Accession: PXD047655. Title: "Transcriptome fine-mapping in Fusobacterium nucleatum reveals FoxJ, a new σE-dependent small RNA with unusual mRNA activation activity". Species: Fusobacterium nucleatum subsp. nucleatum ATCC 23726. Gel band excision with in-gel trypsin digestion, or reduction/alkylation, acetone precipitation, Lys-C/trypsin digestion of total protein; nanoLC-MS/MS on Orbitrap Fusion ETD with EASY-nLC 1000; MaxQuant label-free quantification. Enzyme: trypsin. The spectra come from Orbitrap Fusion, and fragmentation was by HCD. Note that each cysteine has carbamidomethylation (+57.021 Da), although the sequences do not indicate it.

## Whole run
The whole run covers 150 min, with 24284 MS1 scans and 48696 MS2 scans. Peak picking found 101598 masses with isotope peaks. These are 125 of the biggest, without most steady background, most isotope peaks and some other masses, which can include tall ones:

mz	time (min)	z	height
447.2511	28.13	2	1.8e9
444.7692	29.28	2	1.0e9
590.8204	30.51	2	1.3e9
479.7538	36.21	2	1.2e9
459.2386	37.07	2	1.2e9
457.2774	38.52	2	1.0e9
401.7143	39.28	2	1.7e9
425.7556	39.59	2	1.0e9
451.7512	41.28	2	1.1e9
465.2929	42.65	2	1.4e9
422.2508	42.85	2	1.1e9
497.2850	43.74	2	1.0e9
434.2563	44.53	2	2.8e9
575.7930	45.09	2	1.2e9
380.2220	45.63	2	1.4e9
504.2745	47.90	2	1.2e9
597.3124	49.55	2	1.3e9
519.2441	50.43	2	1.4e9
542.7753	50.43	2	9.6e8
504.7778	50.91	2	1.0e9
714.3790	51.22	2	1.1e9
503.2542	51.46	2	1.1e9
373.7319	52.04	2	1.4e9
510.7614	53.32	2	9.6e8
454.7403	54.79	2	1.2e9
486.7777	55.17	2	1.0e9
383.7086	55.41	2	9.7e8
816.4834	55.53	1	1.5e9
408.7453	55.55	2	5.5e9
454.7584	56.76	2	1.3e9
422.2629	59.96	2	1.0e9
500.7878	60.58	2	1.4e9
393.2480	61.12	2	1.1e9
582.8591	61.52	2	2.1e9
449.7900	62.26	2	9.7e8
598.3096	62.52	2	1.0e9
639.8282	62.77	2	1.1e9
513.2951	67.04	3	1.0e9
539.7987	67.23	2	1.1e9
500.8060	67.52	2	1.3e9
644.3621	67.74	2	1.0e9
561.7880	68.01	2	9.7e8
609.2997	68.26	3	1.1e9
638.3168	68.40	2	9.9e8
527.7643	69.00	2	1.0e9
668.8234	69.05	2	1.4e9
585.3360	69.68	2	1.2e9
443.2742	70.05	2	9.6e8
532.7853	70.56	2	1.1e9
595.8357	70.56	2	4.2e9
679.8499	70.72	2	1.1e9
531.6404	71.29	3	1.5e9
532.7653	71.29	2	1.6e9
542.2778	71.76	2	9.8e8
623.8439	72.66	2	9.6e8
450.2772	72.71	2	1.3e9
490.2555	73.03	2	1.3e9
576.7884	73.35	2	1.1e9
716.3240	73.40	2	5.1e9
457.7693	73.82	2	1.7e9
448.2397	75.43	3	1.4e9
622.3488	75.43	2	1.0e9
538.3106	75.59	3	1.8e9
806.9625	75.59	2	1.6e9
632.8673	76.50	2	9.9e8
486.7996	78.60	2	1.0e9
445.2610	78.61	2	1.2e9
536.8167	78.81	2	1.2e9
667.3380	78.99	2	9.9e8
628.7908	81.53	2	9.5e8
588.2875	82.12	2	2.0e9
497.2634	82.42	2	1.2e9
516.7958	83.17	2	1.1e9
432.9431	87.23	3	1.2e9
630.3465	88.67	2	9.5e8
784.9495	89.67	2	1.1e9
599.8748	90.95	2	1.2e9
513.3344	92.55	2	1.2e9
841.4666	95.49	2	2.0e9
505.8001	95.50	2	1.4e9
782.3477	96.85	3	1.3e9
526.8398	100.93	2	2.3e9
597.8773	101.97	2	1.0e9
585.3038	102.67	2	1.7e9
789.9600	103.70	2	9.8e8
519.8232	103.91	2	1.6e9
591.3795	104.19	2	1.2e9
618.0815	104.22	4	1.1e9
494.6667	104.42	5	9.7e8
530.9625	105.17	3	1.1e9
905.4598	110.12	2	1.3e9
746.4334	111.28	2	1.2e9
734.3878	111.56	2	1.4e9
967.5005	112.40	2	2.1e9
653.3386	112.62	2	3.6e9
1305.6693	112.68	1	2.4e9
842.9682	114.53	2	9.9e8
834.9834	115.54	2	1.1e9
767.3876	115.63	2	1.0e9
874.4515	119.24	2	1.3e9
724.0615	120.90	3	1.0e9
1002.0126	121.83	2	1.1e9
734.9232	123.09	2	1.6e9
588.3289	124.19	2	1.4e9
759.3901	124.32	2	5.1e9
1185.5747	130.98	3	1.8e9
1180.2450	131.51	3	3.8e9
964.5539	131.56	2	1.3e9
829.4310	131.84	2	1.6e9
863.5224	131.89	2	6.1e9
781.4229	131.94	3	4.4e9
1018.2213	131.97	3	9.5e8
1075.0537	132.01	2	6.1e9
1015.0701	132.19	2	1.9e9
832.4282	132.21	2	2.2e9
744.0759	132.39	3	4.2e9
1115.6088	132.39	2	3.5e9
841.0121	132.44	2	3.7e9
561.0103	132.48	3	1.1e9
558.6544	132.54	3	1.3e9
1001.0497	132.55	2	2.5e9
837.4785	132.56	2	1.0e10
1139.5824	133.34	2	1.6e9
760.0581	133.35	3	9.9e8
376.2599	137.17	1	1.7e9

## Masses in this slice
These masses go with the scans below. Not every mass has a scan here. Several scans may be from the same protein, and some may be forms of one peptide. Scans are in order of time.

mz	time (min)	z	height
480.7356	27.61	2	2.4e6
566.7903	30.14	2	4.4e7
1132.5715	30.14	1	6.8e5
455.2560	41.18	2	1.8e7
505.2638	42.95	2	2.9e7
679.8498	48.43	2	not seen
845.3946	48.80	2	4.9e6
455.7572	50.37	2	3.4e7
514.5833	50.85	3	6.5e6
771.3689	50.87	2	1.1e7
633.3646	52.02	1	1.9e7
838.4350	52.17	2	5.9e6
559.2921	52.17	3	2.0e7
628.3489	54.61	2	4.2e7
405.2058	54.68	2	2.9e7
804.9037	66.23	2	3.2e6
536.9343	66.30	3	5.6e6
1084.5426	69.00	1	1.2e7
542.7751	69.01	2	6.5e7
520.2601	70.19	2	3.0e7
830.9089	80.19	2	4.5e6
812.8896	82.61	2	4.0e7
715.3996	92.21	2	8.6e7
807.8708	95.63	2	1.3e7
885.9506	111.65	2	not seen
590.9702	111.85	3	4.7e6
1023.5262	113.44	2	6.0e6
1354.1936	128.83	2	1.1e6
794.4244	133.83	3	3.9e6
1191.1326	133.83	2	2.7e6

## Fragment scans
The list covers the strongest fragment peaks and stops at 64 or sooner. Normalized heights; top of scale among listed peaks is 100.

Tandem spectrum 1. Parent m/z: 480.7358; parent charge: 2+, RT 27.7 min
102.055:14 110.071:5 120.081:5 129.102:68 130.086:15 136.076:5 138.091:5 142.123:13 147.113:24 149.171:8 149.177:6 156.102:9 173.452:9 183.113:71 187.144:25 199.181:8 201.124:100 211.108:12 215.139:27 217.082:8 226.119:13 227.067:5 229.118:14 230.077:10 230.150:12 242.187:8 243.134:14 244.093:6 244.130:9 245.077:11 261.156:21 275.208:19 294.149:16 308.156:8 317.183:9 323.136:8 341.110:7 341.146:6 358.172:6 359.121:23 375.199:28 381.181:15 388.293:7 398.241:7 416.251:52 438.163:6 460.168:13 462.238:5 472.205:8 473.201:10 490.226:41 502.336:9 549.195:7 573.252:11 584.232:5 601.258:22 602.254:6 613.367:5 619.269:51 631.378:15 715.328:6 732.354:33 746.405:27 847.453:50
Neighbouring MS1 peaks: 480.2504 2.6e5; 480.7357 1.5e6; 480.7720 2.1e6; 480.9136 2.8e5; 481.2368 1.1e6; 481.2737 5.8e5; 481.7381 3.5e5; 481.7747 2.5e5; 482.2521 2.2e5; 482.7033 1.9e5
Rank 1: EVLEDNNK, probability 99%
Protein: DNA gyrase subunit A (gyrA, D5RE79)
Annotated peaks: y1 at 147.113 | y2 at 261.156 | y3 at 375.199 | y4 at 490.226 | y5 at 619.269 | y6 at 732.354 | b2 at 229.118 | y1-H2O at 129.102 | y1-NH3 at 130.086 | y2-NH3 at 244.130 | y3-NH3 at 358.172 | y4-NH3 at 473.201 | y5-H2O at 601.258 | y6-NH3 at 715.328 | b2-H2O at 211.108 | a1 at 102.055 | a2 at 201.124 | internal EDN-H2O at 341.110 | internal EDN at 359.121 | internal LEDN at 472.205
Likely interfering peptide: ITDENLKK (2+), giving b2 at 215.139 | y2 at 275.208 | y3 at 388.293 | y4 at 502.336 | b5 at 573.252 | y5 at 631.378 | y6 at 746.405 | y7 at 847.453

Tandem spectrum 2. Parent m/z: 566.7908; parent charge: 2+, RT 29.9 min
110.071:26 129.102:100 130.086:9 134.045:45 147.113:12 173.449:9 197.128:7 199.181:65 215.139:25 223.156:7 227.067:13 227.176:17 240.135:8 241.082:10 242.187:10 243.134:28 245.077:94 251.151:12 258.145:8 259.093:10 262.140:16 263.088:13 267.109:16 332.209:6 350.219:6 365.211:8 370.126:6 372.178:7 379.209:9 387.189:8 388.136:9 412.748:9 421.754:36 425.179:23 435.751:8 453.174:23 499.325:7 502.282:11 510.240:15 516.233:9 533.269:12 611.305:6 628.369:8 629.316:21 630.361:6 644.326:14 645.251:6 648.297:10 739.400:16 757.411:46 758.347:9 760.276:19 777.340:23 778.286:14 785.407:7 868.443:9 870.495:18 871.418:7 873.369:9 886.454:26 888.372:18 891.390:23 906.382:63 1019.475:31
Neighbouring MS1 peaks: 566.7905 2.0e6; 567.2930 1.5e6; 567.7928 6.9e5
Rank 1: IKKEEELED, probability 99%
Protein: DNA gyrase subunit A (gyrA, D5RE79)
Annotated peaks: y1 at 134.045 | y2 at 263.088 | y7 at 891.390 | b2 at 242.187 | b4 at 499.325 | b5 at 628.369 | b6 at 757.411 | b6++ at 379.209 | b7 at 870.495 | b7++ at 435.751 | y2-H2O at 245.077 | b6-H2O at 739.400 | internal EEE-H2O at 370.126 | internal EEL at 372.178 | internal KEE at 387.189 | internal EEE at 388.136 | internal KEEE at 516.233

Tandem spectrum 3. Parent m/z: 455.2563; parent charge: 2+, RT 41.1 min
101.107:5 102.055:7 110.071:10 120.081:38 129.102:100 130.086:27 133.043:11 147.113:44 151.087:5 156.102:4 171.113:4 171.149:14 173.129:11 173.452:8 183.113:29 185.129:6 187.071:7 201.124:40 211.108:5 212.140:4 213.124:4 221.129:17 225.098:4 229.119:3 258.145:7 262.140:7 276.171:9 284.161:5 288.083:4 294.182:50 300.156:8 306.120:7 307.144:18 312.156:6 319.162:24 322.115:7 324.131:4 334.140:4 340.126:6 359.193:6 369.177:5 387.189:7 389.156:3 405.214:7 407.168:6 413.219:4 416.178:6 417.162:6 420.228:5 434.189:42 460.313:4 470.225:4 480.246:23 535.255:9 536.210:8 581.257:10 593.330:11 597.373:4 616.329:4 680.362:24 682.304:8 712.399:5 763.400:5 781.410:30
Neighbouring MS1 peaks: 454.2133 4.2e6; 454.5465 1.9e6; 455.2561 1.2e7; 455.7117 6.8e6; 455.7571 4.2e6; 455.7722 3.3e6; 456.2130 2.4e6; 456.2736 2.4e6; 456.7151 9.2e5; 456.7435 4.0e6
Rank 1: KTSLGEFK, probability 99%
Protein: DNA gyrase subunit A (gyrA, D5RE79)
Annotated peaks: y1 at 147.113 | y2 at 294.182 | y4 at 480.246 | y5 at 593.330 | y6 at 680.362 | y7 at 781.410 | b6 at 616.329 | b7 at 763.400 | y1-H2O at 129.102 | y1-NH3 at 130.086 | y2-H2O at 276.171 | y3-H2O at 405.214 | b2-H2O at 212.140 | b2-NH3 at 213.124 | b3-NH3 at 300.156 | a1 at 101.107 | internal SLG at 258.145 | internal GEF at 334.140 | internal TSLG at 359.193 | internal SLGE at 387.189 | Imm-E at 102.055 | Imm-F at 120.081

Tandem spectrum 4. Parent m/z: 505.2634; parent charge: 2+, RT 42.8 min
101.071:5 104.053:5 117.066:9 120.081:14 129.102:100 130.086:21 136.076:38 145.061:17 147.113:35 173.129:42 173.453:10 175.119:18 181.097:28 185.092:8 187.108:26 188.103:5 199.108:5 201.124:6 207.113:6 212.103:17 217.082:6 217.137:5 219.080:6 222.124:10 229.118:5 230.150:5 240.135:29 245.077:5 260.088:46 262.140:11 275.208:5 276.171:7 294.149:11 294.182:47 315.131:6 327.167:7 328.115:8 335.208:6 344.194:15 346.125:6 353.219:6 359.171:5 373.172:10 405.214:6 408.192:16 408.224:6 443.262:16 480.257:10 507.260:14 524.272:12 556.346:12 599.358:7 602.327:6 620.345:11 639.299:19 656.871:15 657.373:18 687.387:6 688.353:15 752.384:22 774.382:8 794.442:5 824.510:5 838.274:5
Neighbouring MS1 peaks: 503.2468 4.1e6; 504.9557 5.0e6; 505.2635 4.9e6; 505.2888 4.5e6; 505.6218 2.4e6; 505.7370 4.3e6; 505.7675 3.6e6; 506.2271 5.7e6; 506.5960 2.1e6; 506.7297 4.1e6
Rank 1: EKIDTEFK, probability 99%
Protein: DNA gyrase subunit A (gyrA, D5RE79)
Annotated peaks: y1 at 147.113 | y2 at 294.182 | y4 at 524.272 | y5 at 639.299 | y6 at 752.384 | y1-H2O at 129.102 | y1-NH3 at 130.086 | y2-H2O at 276.171 | y3-H2O at 405.214 | b2-H2O at 240.135 | b3-H2O at 353.219 | a2 at 230.150 | internal DTE-H2O at 328.115 | internal DTE at 346.125 | Imm-F at 120.081

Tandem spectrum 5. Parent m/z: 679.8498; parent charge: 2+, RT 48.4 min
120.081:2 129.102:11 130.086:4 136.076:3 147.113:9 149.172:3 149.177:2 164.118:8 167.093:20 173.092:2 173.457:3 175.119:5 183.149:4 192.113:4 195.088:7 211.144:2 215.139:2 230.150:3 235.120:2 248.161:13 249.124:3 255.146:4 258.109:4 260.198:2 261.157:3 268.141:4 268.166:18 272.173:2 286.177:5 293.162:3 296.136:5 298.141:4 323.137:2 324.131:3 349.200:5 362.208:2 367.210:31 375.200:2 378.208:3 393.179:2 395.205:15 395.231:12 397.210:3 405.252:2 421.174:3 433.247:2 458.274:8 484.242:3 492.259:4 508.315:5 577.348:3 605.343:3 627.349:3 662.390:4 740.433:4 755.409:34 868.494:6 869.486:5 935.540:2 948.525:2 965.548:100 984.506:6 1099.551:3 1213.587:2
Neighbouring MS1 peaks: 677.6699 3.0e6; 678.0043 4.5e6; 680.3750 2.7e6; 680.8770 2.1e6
Compared with scan 1, this peptide measures about 398.23 Da heavier. The peaks in common include that scan's y1, y2 and y3. Shifted by that mass: that scan's b2 to 627.349 (b5 here).
Rank 1: ELREVLEDNNK, probability 90%
Protein: DNA gyrase subunit A (gyrA, D5RE79)
Annotated peaks: y1 at 147.113 | y2 at 261.157 | y3 at 375.200 | b5 at 627.349 | b6 at 740.433 | b7 at 869.486 | b8 at 984.506 | y1-H2O at 129.102 | y1-NH3 at 130.086 | y9-NH3 at 1099.551 | b6-NH3++ at 362.208 | b8-NH3++ at 484.242 | a2 at 215.139
Likely interfering peptide: VTGHPIPAEVSPR (2+), giving y1 at 175.119 | y2 at 272.173 | b4 at 395.205 | y4 at 458.274 | b5 at 492.259 | b6 at 605.343 | y7 at 755.409 | y8 at 868.494 | y9 at 965.548

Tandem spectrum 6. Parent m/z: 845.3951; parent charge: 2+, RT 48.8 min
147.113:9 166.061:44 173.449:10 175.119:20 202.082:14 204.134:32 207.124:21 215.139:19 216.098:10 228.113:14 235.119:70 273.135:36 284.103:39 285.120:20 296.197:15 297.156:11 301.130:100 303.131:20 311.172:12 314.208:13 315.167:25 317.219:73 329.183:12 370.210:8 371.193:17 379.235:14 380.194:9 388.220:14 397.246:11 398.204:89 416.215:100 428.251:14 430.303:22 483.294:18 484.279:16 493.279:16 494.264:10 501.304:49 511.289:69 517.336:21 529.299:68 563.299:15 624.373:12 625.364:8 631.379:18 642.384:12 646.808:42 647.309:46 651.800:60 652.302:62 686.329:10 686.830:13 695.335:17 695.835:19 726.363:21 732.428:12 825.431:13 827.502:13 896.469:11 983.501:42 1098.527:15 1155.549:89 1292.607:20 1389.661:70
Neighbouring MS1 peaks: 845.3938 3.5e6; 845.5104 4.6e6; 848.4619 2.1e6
Rank 1: YHPHGDSAVYGTMVR, probability 99%
Protein: DNA gyrase subunit A (gyrA, D5RE79)
Annotated peaks: y1 at 175.119 | y5 at 563.299 | y6 at 726.363 | y7 at 825.431 | y8 at 896.469 | y9 at 983.501 | y10 at 1098.527 | y11 at 1155.549 | y12 at 1292.607 | y12++ at 646.808 | y13 at 1389.661 | y13++ at 695.335 | b2 at 301.130 | y13-H2O++ at 686.329 | a2 at 273.135 | y12++ iso1 at 647.309 | y13-H2O++ iso1 at 686.830 | y13++ iso1 at 695.835

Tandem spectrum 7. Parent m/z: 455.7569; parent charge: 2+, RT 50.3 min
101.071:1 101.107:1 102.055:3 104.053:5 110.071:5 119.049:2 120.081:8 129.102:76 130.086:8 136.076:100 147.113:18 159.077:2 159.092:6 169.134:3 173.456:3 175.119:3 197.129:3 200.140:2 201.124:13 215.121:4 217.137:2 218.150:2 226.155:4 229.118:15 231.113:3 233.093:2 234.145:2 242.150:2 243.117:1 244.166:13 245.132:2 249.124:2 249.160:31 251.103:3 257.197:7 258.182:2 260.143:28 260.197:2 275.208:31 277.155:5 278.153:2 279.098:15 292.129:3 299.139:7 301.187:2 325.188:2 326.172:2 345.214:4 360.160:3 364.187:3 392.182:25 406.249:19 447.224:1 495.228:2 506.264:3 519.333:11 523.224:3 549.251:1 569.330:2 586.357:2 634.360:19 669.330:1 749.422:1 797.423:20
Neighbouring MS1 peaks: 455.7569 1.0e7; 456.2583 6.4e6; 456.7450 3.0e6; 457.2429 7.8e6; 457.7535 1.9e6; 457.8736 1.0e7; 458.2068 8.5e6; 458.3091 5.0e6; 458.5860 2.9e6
Rank 1: IYDIMKK, probability 99%
Protein: DNA gyrase subunit A (gyrA, D5RE79)
Annotated peaks: y1 at 147.113 | y2 at 275.208 | y3 at 406.249 | y4 at 519.333 | y5 at 634.360 | y6 at 797.423 | b2 at 277.155 | b3 at 392.182 | y1-H2O at 129.102 | y1-NH3 at 130.086 | y2-H2O at 257.197 | y2-NH3 at 258.182 | a2 at 249.160 | a3 at 364.187 | internal DI-CO at 201.124 | internal IM-CO at 217.137 | internal DI at 229.118 | internal IM at 245.132 | internal YD-CO at 251.103 | internal MK at 260.143 | internal YD at 279.098 | internal DIM at 360.160 | internal YDIM at 523.224 | Imm-K at 101.107 | Imm-M at 104.053 | Imm-Y at 136.076

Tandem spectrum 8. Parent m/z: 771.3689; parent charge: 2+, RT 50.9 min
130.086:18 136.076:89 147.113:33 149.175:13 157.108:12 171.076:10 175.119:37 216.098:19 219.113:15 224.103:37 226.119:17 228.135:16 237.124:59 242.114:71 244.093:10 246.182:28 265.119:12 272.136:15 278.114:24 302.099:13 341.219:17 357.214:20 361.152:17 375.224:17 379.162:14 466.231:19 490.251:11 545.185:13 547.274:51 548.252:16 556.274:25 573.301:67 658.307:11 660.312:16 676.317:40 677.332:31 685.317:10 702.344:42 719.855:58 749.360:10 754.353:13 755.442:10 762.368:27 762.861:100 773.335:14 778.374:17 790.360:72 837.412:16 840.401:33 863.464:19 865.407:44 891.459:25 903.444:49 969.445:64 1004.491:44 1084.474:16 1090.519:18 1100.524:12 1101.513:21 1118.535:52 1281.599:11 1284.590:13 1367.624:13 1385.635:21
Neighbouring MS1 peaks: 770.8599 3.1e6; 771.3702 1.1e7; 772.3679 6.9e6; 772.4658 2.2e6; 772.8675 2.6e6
Rank 1: RTSLDEYPQYNR, probability 99%
Protein: DNA gyrase subunit A (gyrA, D5RE79)
Annotated peaks: y1 at 175.119 | y5 at 677.332 | y6 at 840.401 | y7 at 969.445 | y8 at 1084.474 | y10 at 1284.590 | y11 at 1385.635 | b5 at 573.301 | b6 at 702.344 | b7 at 865.407 | b9 at 1090.519 | b11 at 1367.624 | y1-H2O at 157.108 | y2-NH3 at 272.136 | y5-NH3 at 660.312 | b5-NH3 at 556.274 | b6-NH3 at 685.317 | a7 at 837.412 | precursor-H2O++ at 762.368 | precursor-NH3++ at 762.861 | Imm-Y at 136.076
Likely interfering peptide: ASTYNTLNEGDEVK (2+), giving y1 at 147.113 | y2 at 246.182 | y3 at 375.224 | y4 at 490.251 | y5 at 547.274 | y6 at 676.317 | y7 at 790.360 | y8 at 903.444 | y9 at 1004.491 | y10 at 1118.535 | y11 at 1281.599

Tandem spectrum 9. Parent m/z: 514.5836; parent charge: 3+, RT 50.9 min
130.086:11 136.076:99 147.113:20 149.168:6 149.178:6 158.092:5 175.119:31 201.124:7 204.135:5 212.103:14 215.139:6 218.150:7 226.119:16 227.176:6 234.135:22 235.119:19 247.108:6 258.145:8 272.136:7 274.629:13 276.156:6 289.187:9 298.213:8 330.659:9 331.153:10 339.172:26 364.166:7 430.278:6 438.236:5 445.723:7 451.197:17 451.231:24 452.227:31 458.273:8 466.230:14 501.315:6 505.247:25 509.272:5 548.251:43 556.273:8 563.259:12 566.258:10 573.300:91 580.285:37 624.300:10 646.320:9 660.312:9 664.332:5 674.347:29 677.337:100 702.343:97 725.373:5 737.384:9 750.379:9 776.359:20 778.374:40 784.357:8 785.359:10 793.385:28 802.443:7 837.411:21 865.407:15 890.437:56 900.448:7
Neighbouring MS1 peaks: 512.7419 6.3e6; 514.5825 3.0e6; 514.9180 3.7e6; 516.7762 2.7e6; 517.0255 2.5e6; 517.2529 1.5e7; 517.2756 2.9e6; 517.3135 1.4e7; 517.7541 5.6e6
The same neutral mass as scan 8, in a different charge state and at about the same time. The peaks in common include scan 8's b5, b6, b7, y1 and y5.
Rank 1: RTSLDEYPQYNR, probability 99%
Protein: DNA gyrase subunit A (gyrA, D5RE79)
Annotated peaks: y1 at 175.119 | y3 at 452.227 | y4 at 580.285 | y5 at 677.337 | y5++ at 339.172 | b4 at 458.273 | b5 at 573.300 | b6 at 702.343 | b7 at 865.407 | y1-NH3 at 158.092 | y2-NH3 at 272.136 | y4-NH3 at 563.259 | y5-NH3 at 660.312 | y5-NH3++ at 330.659 | b5-NH3 at 556.273 | a4 at 430.278 | a6 at 674.347 | a7 at 837.411 | internal SL at 201.124 | internal PQ at 226.119 | Imm-Y at 136.076

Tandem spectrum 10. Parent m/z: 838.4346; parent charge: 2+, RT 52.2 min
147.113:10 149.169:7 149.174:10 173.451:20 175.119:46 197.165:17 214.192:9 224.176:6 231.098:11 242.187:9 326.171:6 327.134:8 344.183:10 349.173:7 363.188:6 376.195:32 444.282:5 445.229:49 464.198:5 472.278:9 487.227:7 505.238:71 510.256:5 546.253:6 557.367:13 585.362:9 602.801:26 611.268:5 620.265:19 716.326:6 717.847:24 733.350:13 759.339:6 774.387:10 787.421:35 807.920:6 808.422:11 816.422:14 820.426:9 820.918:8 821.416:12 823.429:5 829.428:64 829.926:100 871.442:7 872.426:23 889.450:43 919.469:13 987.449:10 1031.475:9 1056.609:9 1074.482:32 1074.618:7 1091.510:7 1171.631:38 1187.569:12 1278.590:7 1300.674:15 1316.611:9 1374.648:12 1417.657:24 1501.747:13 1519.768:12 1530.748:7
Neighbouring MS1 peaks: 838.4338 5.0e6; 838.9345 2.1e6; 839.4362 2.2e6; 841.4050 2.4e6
Rank 1: KITEISDLRDESNR, probability 99%
Protein: DNA gyrase subunit A (gyrA, D5RE79)
Annotated peaks: y1 at 175.119 | y3 at 376.195 | y4 at 505.238 | y5 at 620.265 | y7 at 889.450 | y7++ at 445.229 | y9 at 1091.510 | y9++ at 546.253 | y10++ at 602.801 | y12++ at 717.847 | y13++ at 774.387 | b2 at 242.187 | b4 at 472.278 | b5 at 585.362 | b7 at 787.421 | b9 at 1056.609 | b10 at 1171.631 | b11 at 1300.674 | b13 at 1501.747 | y4-H2O at 487.227 | y6-NH3 at 759.339 | y7-H2O at 871.442 | y7-NH3 at 872.426 | y8-NH3 at 987.449 | y9-NH3 at 1074.482 | y10-NH3 at 1187.569 | y11-NH3 at 1316.611 | y12-NH3 at 1417.657 | y13-NH3 at 1530.748 | b2-H2O at 224.176 | a2 at 214.192 | a4 at 444.282 | a5 at 557.367 | precursor-H2O++ at 829.428 | precursor-NH3++ at 829.926 | internal TE at 231.098 | internal ITE-H2O at 326.171 | internal ITE at 344.183

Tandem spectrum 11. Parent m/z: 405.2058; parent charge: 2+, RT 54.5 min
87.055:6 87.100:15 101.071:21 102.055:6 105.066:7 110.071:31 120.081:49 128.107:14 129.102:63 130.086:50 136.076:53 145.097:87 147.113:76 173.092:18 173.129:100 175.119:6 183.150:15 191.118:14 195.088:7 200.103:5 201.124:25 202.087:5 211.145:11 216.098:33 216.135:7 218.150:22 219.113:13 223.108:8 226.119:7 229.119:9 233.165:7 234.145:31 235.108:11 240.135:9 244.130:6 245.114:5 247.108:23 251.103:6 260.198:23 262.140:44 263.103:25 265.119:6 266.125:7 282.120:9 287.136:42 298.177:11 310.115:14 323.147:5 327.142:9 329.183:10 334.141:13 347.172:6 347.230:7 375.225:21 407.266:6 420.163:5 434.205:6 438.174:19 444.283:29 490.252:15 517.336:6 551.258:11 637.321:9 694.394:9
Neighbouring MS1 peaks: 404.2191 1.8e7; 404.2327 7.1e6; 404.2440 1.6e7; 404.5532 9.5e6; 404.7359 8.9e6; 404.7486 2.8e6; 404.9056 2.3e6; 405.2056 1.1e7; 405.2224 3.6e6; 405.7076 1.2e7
Rank 1: TAFDLDK, probability 99%
Protein: DNA gyrase subunit A (gyrA, D5RE79)
Annotated peaks: y1 at 147.113 | y2 at 262.140 | y3 at 375.225 | y4 at 490.252 | y5 at 637.321 | b2 at 173.092 | y1-H2O at 129.102 | y1-NH3 at 130.086 | y2-H2O at 244.130 | y2-NH3 at 245.114 | a2 at 145.097 | internal AFD at 334.141 | Imm-F at 120.081

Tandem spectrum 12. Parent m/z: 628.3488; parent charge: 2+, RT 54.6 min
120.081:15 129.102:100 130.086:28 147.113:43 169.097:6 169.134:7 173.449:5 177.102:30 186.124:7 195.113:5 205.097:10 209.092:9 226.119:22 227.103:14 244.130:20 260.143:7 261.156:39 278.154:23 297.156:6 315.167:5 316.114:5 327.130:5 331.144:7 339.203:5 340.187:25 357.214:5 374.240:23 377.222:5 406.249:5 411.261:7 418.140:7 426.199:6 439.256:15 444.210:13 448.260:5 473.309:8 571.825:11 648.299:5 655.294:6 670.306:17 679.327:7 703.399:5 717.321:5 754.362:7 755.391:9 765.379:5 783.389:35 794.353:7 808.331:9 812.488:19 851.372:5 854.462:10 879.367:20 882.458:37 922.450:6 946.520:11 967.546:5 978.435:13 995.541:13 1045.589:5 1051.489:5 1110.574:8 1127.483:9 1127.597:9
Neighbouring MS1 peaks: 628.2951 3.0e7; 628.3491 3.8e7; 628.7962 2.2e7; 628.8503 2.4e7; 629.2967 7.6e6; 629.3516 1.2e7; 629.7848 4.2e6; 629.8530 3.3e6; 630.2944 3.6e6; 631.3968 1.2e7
Rank 1: KGEEPELVLNK, probability 99%
Protein: DNA gyrase subunit A (gyrA, D5RE79)
Annotated peaks: y1 at 147.113 | y2 at 261.156 | y3 at 374.240 | y4 at 473.309 | y7 at 812.488 | y10 at 1127.597 | b2 at 186.124 | b3 at 315.167 | b4 at 444.210 | b6 at 670.306 | b7 at 783.389 | b8 at 882.458 | b9 at 995.541 | y1-H2O at 129.102 | y1-NH3 at 130.086 | y2-NH3 at 244.130 | y3-NH3 at 357.214 | y10-NH3 at 1110.574 | b2-NH3 at 169.097 | b3-H2O at 297.156 | b4-H2O at 426.199 | b7-H2O at 765.379 | a7 at 755.391 | a8 at 854.462 | a9 at 967.546 | internal EP-H2O at 209.092 | internal EP at 227.103 | internal GEE at 316.114 | internal PEL at 340.187 | internal PELV at 439.256
Likely interfering peptide: KGFEDACAVMK (2+), giving y2 at 278.154 | y3 at 377.222 | y4 at 448.260 | b6 at 648.299 | y6 at 679.327 | y7 at 794.353 | b7 at 808.331 | b8 at 879.367 | b9 at 978.435 | y10 at 1127.483

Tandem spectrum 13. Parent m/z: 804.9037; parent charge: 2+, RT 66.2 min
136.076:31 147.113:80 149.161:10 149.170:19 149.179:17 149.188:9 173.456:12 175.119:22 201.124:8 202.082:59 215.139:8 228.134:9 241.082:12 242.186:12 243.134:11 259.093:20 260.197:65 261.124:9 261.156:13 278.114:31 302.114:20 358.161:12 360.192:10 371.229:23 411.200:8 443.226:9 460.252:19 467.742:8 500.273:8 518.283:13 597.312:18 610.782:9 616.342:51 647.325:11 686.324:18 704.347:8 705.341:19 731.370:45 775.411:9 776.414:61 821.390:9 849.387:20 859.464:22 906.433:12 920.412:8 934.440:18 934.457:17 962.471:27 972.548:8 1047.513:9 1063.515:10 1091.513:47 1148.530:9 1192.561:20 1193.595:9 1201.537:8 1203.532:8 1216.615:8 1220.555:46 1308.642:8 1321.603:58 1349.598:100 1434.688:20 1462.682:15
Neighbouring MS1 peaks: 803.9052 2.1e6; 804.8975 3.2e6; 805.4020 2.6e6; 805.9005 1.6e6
Rank 1: SNVDNRYIEEELK, probability 90%
Protein: DNA gyrase subunit A (gyrA, D5RE79)
Annotated peaks: y1 at 147.113 | y2 at 260.197 | y4 at 518.283 | y5 at 647.325 | y9++ at 597.312 | y10 at 1308.642 | b2 at 202.082 | b6 at 686.324 | b7 at 849.387 | b8 at 962.471 | b9 at 1091.513 | b10 at 1220.555 | b10++ at 610.782 | b11 at 1349.598 | b12 at 1462.682 | y2-H2O at 242.186 | y3-H2O at 371.229 | y4-H2O at 500.273 | b10-NH3 at 1203.532 | a7 at 821.390 | a9 at 1063.515 | a10 at 1192.561 | a11 at 1321.603 | a12 at 1434.688 | internal IE-CO at 215.139 | internal EE-H2O at 241.082 | internal IE at 243.134 | internal EE at 259.093 | Imm-Y at 136.076

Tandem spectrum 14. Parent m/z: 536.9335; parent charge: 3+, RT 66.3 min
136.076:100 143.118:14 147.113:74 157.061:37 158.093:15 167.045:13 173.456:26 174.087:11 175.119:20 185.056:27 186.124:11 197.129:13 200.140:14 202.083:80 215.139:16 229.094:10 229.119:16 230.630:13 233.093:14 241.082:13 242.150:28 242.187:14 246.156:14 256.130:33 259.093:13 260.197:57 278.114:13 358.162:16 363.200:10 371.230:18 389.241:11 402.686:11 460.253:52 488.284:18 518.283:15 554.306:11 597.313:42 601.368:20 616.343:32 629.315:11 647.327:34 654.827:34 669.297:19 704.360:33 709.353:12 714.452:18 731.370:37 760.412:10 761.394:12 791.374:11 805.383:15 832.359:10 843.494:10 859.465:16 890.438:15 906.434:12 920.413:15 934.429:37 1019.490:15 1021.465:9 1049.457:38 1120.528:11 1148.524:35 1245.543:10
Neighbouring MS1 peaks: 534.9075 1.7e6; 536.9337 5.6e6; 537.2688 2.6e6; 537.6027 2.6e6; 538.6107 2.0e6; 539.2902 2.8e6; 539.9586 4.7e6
Same neutral mass as scan 13, at another charge and at about the same time. The peaks in common include scan 13's b2, y1, y2, y4, y5 and y9++.
Rank 1: SNVDNRYIEEELK, probability 99%
Protein: DNA gyrase subunit A (gyrA, D5RE79)
Annotated peaks: y1 at 147.113 | y2 at 260.197 | y3 at 389.241 | y4 at 518.283 | y5 at 647.327 | y6 at 760.412 | y9++ at 597.313 | y10++ at 654.827 | y11++ at 704.360 | b2 at 202.083 | y2-H2O at 242.187 | y3-H2O at 371.230 | y5-H2O at 629.315 | b2-NH3 at 185.056 | b6-NH3 at 669.297 | b7-NH3 at 832.359 | a2 at 174.087 | internal EE-H2O at 241.082 | internal EE at 259.093 | Imm-Y at 136.076

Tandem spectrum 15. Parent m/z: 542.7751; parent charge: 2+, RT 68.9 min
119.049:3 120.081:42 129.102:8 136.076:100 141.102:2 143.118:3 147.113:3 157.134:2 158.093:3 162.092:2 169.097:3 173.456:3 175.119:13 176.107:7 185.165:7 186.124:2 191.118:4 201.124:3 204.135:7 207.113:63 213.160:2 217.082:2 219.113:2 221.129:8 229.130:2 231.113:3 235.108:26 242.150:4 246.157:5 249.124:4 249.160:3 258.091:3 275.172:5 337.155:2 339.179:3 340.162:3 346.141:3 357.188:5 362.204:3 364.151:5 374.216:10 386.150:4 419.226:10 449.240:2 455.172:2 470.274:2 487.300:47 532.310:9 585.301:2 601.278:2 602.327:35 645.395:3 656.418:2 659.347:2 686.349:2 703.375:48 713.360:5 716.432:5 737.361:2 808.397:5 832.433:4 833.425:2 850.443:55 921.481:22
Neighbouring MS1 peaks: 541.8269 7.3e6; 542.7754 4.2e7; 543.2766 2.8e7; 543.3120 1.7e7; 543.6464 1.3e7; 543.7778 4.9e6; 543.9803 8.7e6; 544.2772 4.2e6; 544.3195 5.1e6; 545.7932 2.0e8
Rank 1: YAFTDIQAR, probability 99%
Protein: DNA gyrase subunit A (gyrA, D5RE79)
Annotated peaks: y1 at 175.119 | y2 at 246.157 | y3 at 374.216 | y4 at 487.300 | y5 at 602.327 | y6 at 703.375 | y7 at 850.443 | y8 at 921.481 | b2 at 235.108 | y1-NH3 at 158.093 | y2-NH3 at 229.130 | y3-NH3 at 357.188 | y4-NH3 at 470.274 | y5-NH3 at 585.301 | y6-NH3 at 686.349 | y7-H2O at 832.433 | y7-NH3 at 833.425 | a2 at 207.113 | internal AF-CO at 191.118 | internal TD at 217.082 | internal AF at 219.113 | internal FT-CO at 221.129 | internal FT-H2O at 231.113 | internal IQ at 242.150 | internal FT at 249.124 | internal FTD-H2O at 346.141 | internal FTD at 364.151 | Imm-F at 120.081 | Imm-Y at 136.076
Likely interfering peptide: LVKPCQSVAILGSAGK (3+), giving y1 at 147.113 | y2 at 204.135 | b2 at 213.160 | y3 at 275.172 | y4 at 362.204 | y5 at 419.226 | y6 at 532.310 | y7 at 645.395 | y8 at 716.432

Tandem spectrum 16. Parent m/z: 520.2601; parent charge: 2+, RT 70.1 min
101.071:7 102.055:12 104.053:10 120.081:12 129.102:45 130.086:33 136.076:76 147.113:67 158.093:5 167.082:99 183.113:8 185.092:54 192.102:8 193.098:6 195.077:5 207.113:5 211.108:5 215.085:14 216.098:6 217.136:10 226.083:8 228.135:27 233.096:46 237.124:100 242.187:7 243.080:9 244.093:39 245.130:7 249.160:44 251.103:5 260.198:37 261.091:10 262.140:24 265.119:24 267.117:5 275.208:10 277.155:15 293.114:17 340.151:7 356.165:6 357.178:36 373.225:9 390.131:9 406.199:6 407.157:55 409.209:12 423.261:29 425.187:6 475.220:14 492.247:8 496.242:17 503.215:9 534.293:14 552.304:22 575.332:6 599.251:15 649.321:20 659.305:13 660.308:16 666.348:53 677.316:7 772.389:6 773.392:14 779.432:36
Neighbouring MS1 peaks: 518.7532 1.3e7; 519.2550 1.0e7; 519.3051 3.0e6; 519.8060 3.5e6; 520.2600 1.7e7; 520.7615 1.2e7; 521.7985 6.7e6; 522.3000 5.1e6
Rank 1: EMLNEYIK, probability 99%
Protein: DNA gyrase subunit A (gyrA, D5RE79)
Annotated peaks: y1 at 147.113 | y2 at 260.198 | y3 at 423.261 | y4 at 552.304 | y5 at 666.348 | y6 at 779.432 | b2 at 261.091 | y1-H2O at 129.102 | y1-NH3 at 130.086 | y2-H2O at 242.187 | y4-H2O at 534.293 | y5-NH3 at 649.321 | b2-H2O at 243.080 | b3-H2O at 356.165 | b5-H2O at 599.251 | a1 at 102.055 | a2 at 233.096 | internal LNE at 357.178 | internal EYI at 406.199 | internal NEY at 407.157 | Imm-M at 104.053 | Imm-Y at 136.076
Likely interfering peptide: TYIYSFDK (2+), giving y2 at 262.140 | b2 at 265.119 | y3 at 409.209 | y4 at 496.242 | y5 at 659.305 | y6 at 772.389

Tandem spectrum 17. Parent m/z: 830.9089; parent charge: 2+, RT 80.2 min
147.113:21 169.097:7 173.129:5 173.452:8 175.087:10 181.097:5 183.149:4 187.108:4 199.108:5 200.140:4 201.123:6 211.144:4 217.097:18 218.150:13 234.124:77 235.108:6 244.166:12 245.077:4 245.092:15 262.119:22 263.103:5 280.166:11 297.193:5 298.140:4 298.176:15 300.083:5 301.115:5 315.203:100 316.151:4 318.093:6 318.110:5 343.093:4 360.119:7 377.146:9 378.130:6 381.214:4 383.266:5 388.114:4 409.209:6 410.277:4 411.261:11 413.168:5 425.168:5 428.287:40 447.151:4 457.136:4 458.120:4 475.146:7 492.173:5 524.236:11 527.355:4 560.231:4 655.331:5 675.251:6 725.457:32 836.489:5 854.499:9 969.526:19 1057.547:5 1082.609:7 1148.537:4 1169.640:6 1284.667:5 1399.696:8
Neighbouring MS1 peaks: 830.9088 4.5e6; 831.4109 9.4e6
Rank 1: NFDDSLDEPTVLPAK, probability 99%
Protein: DNA gyrase subunit A (gyrA, D5RE79)
Annotated peaks: y1 at 147.113 | y2 at 218.150 | y3 at 315.203 | y4 at 428.287 | y5 at 527.355 | y7 at 725.457 | y8 at 854.499 | y9 at 969.526 | y10 at 1082.609 | y11 at 1169.640 | y12 at 1284.667 | y13 at 1399.696 | b2 at 262.119 | b3 at 377.146 | b4 at 492.173 | y2-H2O at 200.140 | y2-NH3 at 201.123 | y3-H2O at 297.193 | y3-NH3 at 298.176 | y4-H2O at 410.277 | y4-NH3 at 411.261 | y8-H2O at 836.489 | b2-NH3 at 245.092 | b3-NH3 at 360.119 | b4-NH3 at 475.146 | a2 at 234.124 | internal PA at 169.097 | internal PT-H2O at 181.097 | internal LP-CO at 183.149 | internal PT at 199.108 | internal LP at 211.144 | internal FD-CO at 235.108 | internal DE at 245.077 | internal FD at 263.103 | internal DSL-H2O at 298.140 | internal DDS-H2O at 300.083 | internal DSL at 316.151 | internal DDS at 318.093 | internal FDD at 378.130

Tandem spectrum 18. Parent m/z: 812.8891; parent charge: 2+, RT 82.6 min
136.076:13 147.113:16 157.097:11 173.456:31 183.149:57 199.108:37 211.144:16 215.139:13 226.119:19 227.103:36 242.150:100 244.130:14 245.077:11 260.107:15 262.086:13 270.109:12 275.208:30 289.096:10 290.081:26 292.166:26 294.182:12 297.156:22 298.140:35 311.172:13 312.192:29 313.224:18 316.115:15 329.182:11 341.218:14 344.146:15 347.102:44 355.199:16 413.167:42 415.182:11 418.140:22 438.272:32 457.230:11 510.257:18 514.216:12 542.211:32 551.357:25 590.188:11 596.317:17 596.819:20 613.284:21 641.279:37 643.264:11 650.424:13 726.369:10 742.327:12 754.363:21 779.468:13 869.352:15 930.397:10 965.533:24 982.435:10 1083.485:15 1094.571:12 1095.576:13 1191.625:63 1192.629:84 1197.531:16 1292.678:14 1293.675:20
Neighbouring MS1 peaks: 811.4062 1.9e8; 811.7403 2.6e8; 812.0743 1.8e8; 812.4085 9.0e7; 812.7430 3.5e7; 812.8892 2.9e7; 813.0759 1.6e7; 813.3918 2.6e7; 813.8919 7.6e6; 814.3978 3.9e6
Rank 1: GVSALNTIEDDYAEK, probability 90%
Protein: DNA gyrase subunit A (gyrA, D5RE79)
Annotated peaks: y1 at 147.113 | y4 at 510.257 | y7 at 869.352 | y8 at 982.435 | y9 at 1083.485 | y10 at 1197.531 | b2 at 157.097 | b3 at 244.130 | y3-H2O at 329.182 | b3-H2O at 226.119 | b4-H2O at 297.156 | Imm-Y at 136.076

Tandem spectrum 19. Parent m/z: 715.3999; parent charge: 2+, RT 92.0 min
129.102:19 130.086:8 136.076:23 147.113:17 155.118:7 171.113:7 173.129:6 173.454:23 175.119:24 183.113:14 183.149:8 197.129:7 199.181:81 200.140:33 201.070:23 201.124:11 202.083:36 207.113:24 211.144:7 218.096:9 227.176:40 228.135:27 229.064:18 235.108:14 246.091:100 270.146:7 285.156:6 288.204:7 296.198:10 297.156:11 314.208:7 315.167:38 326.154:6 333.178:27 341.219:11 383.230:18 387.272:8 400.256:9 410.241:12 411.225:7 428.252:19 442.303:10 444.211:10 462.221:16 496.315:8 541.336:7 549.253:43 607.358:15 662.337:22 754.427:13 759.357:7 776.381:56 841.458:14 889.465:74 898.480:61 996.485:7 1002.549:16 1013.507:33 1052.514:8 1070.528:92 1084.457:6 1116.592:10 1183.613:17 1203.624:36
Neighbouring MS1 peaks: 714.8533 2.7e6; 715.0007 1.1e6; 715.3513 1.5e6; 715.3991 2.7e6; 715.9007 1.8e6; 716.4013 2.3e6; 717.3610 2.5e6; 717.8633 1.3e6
Rank 1: LLSNIINLSEGEK, probability 99%
Protein: DNA gyrase subunit A (gyrA, D5RE79)
Annotated peaks: y1 at 147.113 | y3 at 333.178 | y4 at 462.221 | y5 at 549.253 | y6 at 662.337 | y7 at 776.381 | y8 at 889.465 | y9 at 1002.549 | y10 at 1116.592 | y11 at 1203.624 | b2 at 227.176 | b3 at 314.208 | b4 at 428.252 | b5 at 541.336 | y1-H2O at 129.102 | y1-NH3 at 130.086 | y3-H2O at 315.167 | y4-H2O at 444.211 | y7-NH3 at 759.357 | b3-H2O at 296.198 | b4-H2O at 410.241 | b4-NH3 at 411.225 | a2 at 199.181 | a4 at 400.256 | internal LS-CO at 173.129 | internal LS-H2O at 183.113 | internal NI-CO at 200.140 | internal LS at 201.124 | internal SN at 202.083 | internal NI at 228.135 | internal NII at 341.219

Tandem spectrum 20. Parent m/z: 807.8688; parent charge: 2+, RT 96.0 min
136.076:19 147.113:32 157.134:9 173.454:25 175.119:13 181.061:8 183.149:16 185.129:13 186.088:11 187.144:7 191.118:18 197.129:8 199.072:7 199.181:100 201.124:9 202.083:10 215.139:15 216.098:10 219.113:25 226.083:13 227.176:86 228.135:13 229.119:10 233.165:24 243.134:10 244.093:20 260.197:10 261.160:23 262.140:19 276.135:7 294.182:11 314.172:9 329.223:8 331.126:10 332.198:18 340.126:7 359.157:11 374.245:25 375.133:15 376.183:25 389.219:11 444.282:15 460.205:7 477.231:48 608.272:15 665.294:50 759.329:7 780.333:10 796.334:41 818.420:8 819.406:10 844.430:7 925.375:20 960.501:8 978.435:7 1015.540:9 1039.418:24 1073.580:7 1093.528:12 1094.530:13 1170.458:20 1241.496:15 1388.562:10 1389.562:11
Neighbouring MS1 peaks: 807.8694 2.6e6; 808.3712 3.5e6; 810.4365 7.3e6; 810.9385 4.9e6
Rank 1: ILFAMNEMGMTNDK, probability 99%
Protein: DNA gyrase subunit A (gyrA, D5RE79)
Annotated peaks: y1 at 147.113 | y2 at 262.140 | y3 at 376.183 | y4 at 477.231 | y5 at 608.272 | y6 at 665.294 | y7 at 796.334 | y8 at 925.375 | y9 at 1039.418 | y10 at 1170.458 | y11 at 1241.496 | y12 at 1388.562 | b2 at 227.176 | b3 at 374.245 | b7 at 819.406 | y3-NH3 at 359.157 | y4-NH3 at 460.205 | a2 at 199.181 | internal FA-CO at 191.118 | internal TN at 216.098 | internal FA at 219.113 | internal NE-H2O at 226.083 | internal LF-CO at 233.165 | internal NE at 244.093 | internal LF at 261.160 | internal TND at 331.126 | internal LFA at 332.198 | internal MNE at 375.133 | y12 iso1 at 1389.562

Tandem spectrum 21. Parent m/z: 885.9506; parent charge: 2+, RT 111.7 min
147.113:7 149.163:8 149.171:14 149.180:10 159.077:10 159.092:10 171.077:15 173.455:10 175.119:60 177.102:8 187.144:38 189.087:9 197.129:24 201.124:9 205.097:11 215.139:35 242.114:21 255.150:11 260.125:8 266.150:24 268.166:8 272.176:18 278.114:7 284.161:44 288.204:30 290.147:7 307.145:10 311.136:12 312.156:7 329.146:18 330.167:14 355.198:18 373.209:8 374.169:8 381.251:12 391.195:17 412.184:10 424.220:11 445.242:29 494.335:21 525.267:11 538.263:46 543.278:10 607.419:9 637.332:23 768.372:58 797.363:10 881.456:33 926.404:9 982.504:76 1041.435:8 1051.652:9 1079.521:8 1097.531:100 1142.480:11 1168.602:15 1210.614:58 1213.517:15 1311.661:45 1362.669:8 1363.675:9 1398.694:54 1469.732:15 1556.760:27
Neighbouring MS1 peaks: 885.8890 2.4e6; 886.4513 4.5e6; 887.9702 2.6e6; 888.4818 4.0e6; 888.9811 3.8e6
Rank 1: ITSASTLDTIMVFTDR, probability 99%
Protein: DNA gyrase subunit A (gyrA, D5RE79)
Annotated peaks: y1 at 175.119 | y2 at 290.147 | y3 at 391.195 | y4 at 538.263 | y5 at 637.332 | y6 at 768.372 | y7 at 881.456 | y8 at 982.504 | y9 at 1097.531 | y10 at 1210.614 | y11 at 1311.661 | y12 at 1398.694 | y13 at 1469.732 | y14 at 1556.760 | b2 at 215.139 | b4 at 373.209 | y3-NH3 at 374.169 | y9-H2O at 1079.521 | b2-H2O at 197.129 | b3-H2O at 284.161 | b4-H2O at 355.198 | b6-H2O at 543.278 | a2 at 187.144 | internal SA at 159.077 | internal TS-H2O at 171.077 | internal TS at 189.087 | internal TSA-H2O at 242.114 | internal TSA at 260.125 | internal TLD-H2O at 312.156 | internal TLD at 330.167

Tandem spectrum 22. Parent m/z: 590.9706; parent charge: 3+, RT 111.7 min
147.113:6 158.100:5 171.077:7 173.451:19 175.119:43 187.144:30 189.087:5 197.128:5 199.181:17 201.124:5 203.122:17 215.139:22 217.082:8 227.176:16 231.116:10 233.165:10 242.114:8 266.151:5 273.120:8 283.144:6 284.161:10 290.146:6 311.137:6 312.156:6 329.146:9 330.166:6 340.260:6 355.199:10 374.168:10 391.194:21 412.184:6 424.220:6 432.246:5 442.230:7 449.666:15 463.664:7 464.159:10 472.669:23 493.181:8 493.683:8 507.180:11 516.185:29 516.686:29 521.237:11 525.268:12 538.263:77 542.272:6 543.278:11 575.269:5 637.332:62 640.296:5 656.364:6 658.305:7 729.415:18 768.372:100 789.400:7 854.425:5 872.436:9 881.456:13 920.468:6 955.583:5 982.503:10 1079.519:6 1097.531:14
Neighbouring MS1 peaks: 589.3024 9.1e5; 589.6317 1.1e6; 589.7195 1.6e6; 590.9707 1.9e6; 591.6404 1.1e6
Same neutral mass as scan 21, in a different charge state and at about the same time. The peaks in common include scan 21's y2, y3, y4, y5, y6, y7, y8 and y9.
Rank 1: ITSASTLDTIMVFTDR, probability 99%
Protein: DNA gyrase subunit A (gyrA, D5RE79)
Annotated peaks: y1 at 175.119 | y2 at 290.146 | y3 at 391.194 | y4 at 538.263 | y5 at 637.332 | y6 at 768.372 | y7 at 881.456 | y8 at 982.503 | y9 at 1097.531 | b2 at 215.139 | b8 at 789.400 | y2-NH3 at 273.120 | y3-NH3 at 374.168 | y4-NH3 at 521.237 | y9-H2O at 1079.519 | b2-H2O at 197.128 | b3-H2O at 284.161 | b4-H2O at 355.199 | b5-H2O at 442.230 | b6-H2O at 543.278 | b7-H2O at 656.364 | b9-H2O at 872.436 | a2 at 187.144 | internal TS-H2O at 171.077 | internal TS at 189.087 | internal MV-CO at 203.122 | internal DT at 217.082 | internal MV at 231.116 | internal TLD-H2O at 312.156 | internal TLD at 330.166

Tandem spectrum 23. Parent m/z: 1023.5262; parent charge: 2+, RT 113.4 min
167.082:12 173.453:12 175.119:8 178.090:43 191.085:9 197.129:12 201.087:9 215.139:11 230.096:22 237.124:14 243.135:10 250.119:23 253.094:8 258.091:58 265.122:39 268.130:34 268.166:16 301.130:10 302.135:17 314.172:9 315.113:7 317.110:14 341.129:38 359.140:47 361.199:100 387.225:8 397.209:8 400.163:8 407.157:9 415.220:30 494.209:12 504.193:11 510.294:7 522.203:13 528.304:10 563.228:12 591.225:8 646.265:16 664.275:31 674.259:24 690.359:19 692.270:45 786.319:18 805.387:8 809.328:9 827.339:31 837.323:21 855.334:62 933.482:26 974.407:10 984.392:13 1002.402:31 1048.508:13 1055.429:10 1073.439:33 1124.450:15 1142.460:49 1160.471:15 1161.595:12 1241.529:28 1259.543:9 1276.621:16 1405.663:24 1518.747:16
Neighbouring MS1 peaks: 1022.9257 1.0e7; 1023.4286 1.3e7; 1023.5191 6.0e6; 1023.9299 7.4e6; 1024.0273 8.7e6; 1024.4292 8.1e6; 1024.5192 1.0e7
Rank 1: ITAELLEDIDKDTIDWR, probability 99%
Protein: DNA gyrase subunit A (gyrA, D5RE79)
Annotated peaks: y1 at 175.119 | y2 at 361.199 | y5 at 690.359 | y6 at 805.387 | y7 at 933.482 | y8 at 1048.508 | y9 at 1161.595 | y10 at 1276.621 | y11 at 1405.663 | y12 at 1518.747 | b2 at 215.139 | b4 at 415.220 | b5 at 528.304 | b2-H2O at 197.129 | b3-H2O at 268.166 | b4-H2O at 397.209 | b5-H2O at 510.294 | a4 at 387.225 | internal TAE at 302.135 | internal AEL at 314.172

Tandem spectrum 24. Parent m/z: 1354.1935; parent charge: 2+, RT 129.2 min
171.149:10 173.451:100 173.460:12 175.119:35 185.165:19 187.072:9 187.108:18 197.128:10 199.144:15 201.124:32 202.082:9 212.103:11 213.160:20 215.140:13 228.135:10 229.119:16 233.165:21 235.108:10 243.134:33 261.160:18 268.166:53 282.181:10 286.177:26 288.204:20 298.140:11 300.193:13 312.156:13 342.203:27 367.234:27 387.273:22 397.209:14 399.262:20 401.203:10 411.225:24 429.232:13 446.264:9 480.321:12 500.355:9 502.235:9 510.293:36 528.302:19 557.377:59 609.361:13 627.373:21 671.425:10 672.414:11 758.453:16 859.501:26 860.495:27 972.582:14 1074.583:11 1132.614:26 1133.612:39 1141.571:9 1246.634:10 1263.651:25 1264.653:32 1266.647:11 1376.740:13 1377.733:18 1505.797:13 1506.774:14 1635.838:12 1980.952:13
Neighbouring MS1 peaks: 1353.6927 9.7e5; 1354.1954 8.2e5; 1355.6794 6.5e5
Rank 1: VVSVLEVTEDEELMCITSNGIVIR as its M+2 isotope, probability 99%
Protein: DNA gyrase subunit A (gyrA, D5RE79)
Annotated peaks: y1 at 175.119 | y2 at 288.204 | y3 at 387.273 | y4 at 500.355 | y5 at 557.377 | y6 at 671.425 | y7 at 758.453 | y8 at 859.501 | y9 at 972.582 | y10 at 1132.614 | y11 at 1263.651 | y12 at 1376.740 | y13 at 1505.797 | b2 at 199.144 | b3 at 286.177 | b6 at 627.373 | y11-NH3 at 1246.634 | b3-H2O at 268.166 | b4-H2O at 367.234 | b5-H2O at 480.321 | b6-H2O at 609.361 | a2 at 171.149 | internal SVL-H2O at 282.181 | internal SVL at 300.193 | internal VLE at 342.203 | internal VSVL at 399.262 | internal SVLE at 429.232 | y10 iso1 at 1133.612 | y11 iso1 at 1264.653 | y12 iso1 at 1377.733

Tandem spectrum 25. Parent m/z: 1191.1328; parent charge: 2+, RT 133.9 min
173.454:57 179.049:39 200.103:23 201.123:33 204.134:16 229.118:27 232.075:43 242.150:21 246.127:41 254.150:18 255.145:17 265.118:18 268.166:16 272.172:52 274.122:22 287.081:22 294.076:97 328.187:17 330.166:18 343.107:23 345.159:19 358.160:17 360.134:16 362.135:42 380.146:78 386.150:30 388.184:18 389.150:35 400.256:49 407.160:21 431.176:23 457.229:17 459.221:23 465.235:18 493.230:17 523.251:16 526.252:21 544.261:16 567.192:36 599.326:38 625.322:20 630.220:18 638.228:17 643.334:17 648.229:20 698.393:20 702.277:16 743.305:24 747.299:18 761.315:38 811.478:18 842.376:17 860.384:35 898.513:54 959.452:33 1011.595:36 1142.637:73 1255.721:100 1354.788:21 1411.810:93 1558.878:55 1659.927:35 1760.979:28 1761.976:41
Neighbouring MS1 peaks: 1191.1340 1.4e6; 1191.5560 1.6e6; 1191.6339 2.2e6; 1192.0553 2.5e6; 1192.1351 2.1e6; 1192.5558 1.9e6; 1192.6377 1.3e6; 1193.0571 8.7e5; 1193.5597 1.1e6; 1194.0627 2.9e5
Rank 1: YTDLQTTFGVIMLSLVNNVPR, probability 99%
Protein: DNA gyrase subunit A (gyrA, D5RE79)
Annotated peaks: y2 at 272.172 | y5 at 599.326 | y6 at 698.393 | y7 at 811.478 | y8 at 898.513 | y9 at 1011.595 | y10 at 1142.637 | y11 at 1255.721 | y12 at 1354.788 | y13 at 1411.810 | y14 at 1558.878 | y15 at 1659.927 | y16 at 1760.979 | b2 at 265.118 | b3 at 380.146 | b4 at 493.230 | y2-NH3 at 255.145 | b3-H2O at 362.135 | a4 at 465.235 | internal TDL at 330.166 | y16 iso1 at 1761.976
Likely interfering peptide: GCSVEDIVVLTAITSAQACIDC (2+), giving y1 at 179.049 | y2 at 294.076 | y3 at 407.160 | y4 at 567.192 | y5 at 638.228 | b6 at 648.229 | b7 at 761.315 | b8 at 860.384 | b9 at 959.452

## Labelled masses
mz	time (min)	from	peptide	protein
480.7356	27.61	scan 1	EVLEDNNK	gyrA
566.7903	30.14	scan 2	IKKEEELED	gyrA
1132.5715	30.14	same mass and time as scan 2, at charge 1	IKKEEELED	gyrA
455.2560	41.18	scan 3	KTSLGEFK	gyrA
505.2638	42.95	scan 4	EKIDTEFK	gyrA
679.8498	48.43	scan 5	ELREVLEDNNK	gyrA
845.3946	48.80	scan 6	YHPHGDSAVYGTMVR	gyrA
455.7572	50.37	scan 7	IYDIMKK	gyrA
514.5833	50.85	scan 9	RTSLDEYPQYNR	gyrA
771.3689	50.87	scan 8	RTSLDEYPQYNR	gyrA
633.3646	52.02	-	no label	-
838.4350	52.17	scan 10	KITEISDLRDESNR	gyrA
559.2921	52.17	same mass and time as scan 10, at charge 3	KITEISDLRDESNR	gyrA
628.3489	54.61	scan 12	KGEEPELVLNK	gyrA
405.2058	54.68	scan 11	TAFDLDK	gyrA
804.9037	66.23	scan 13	SNVDNRYIEEELK	gyrA
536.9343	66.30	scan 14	SNVDNRYIEEELK	gyrA
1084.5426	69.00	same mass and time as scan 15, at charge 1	YAFTDIQAR	gyrA
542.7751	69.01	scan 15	YAFTDIQAR	gyrA
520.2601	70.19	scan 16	EMLNEYIK	gyrA
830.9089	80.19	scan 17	NFDDSLDEPTVLPAK	gyrA
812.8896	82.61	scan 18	GVSALNTIEDDYAEK	gyrA
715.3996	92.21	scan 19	LLSNIINLSEGEK	gyrA
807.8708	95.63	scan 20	ILFAMNEMGMTNDK	gyrA
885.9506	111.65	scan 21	ITSASTLDTIMVFTDR	gyrA
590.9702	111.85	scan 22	ITSASTLDTIMVFTDR	gyrA
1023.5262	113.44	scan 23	ITAELLEDIDKDTIDWR	gyrA
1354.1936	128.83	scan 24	VVSVLEVTEDEELMCITSNGIVIR as its M+2 isotope	gyrA
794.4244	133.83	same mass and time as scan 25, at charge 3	YTDLQTTFGVIMLSLVNNVPR	gyrA
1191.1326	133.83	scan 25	YTDLQTTFGVIMLSLVNNVPR	gyrA

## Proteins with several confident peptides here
- Scans 1, 2, 3, 4, 5, 6, 7, 8, 9, 10, 11, 12, 13, 14, 15, 16, 17, 18, 19, 20, 21, 22, 23, 24 and 25: 22 peptides of DNA gyrase subunit A (gyrA, D5RE79). These scans cover residues 2-14, 44-57, 73-87, 126-142, 144-158, 280-293, 304-314, 318-338, 344-351, 361-367, 409-417, 433-440, 448-465, 527-557, 579-591, 618-625, 719-730, 747-770 and 803-811 of its 811 residues.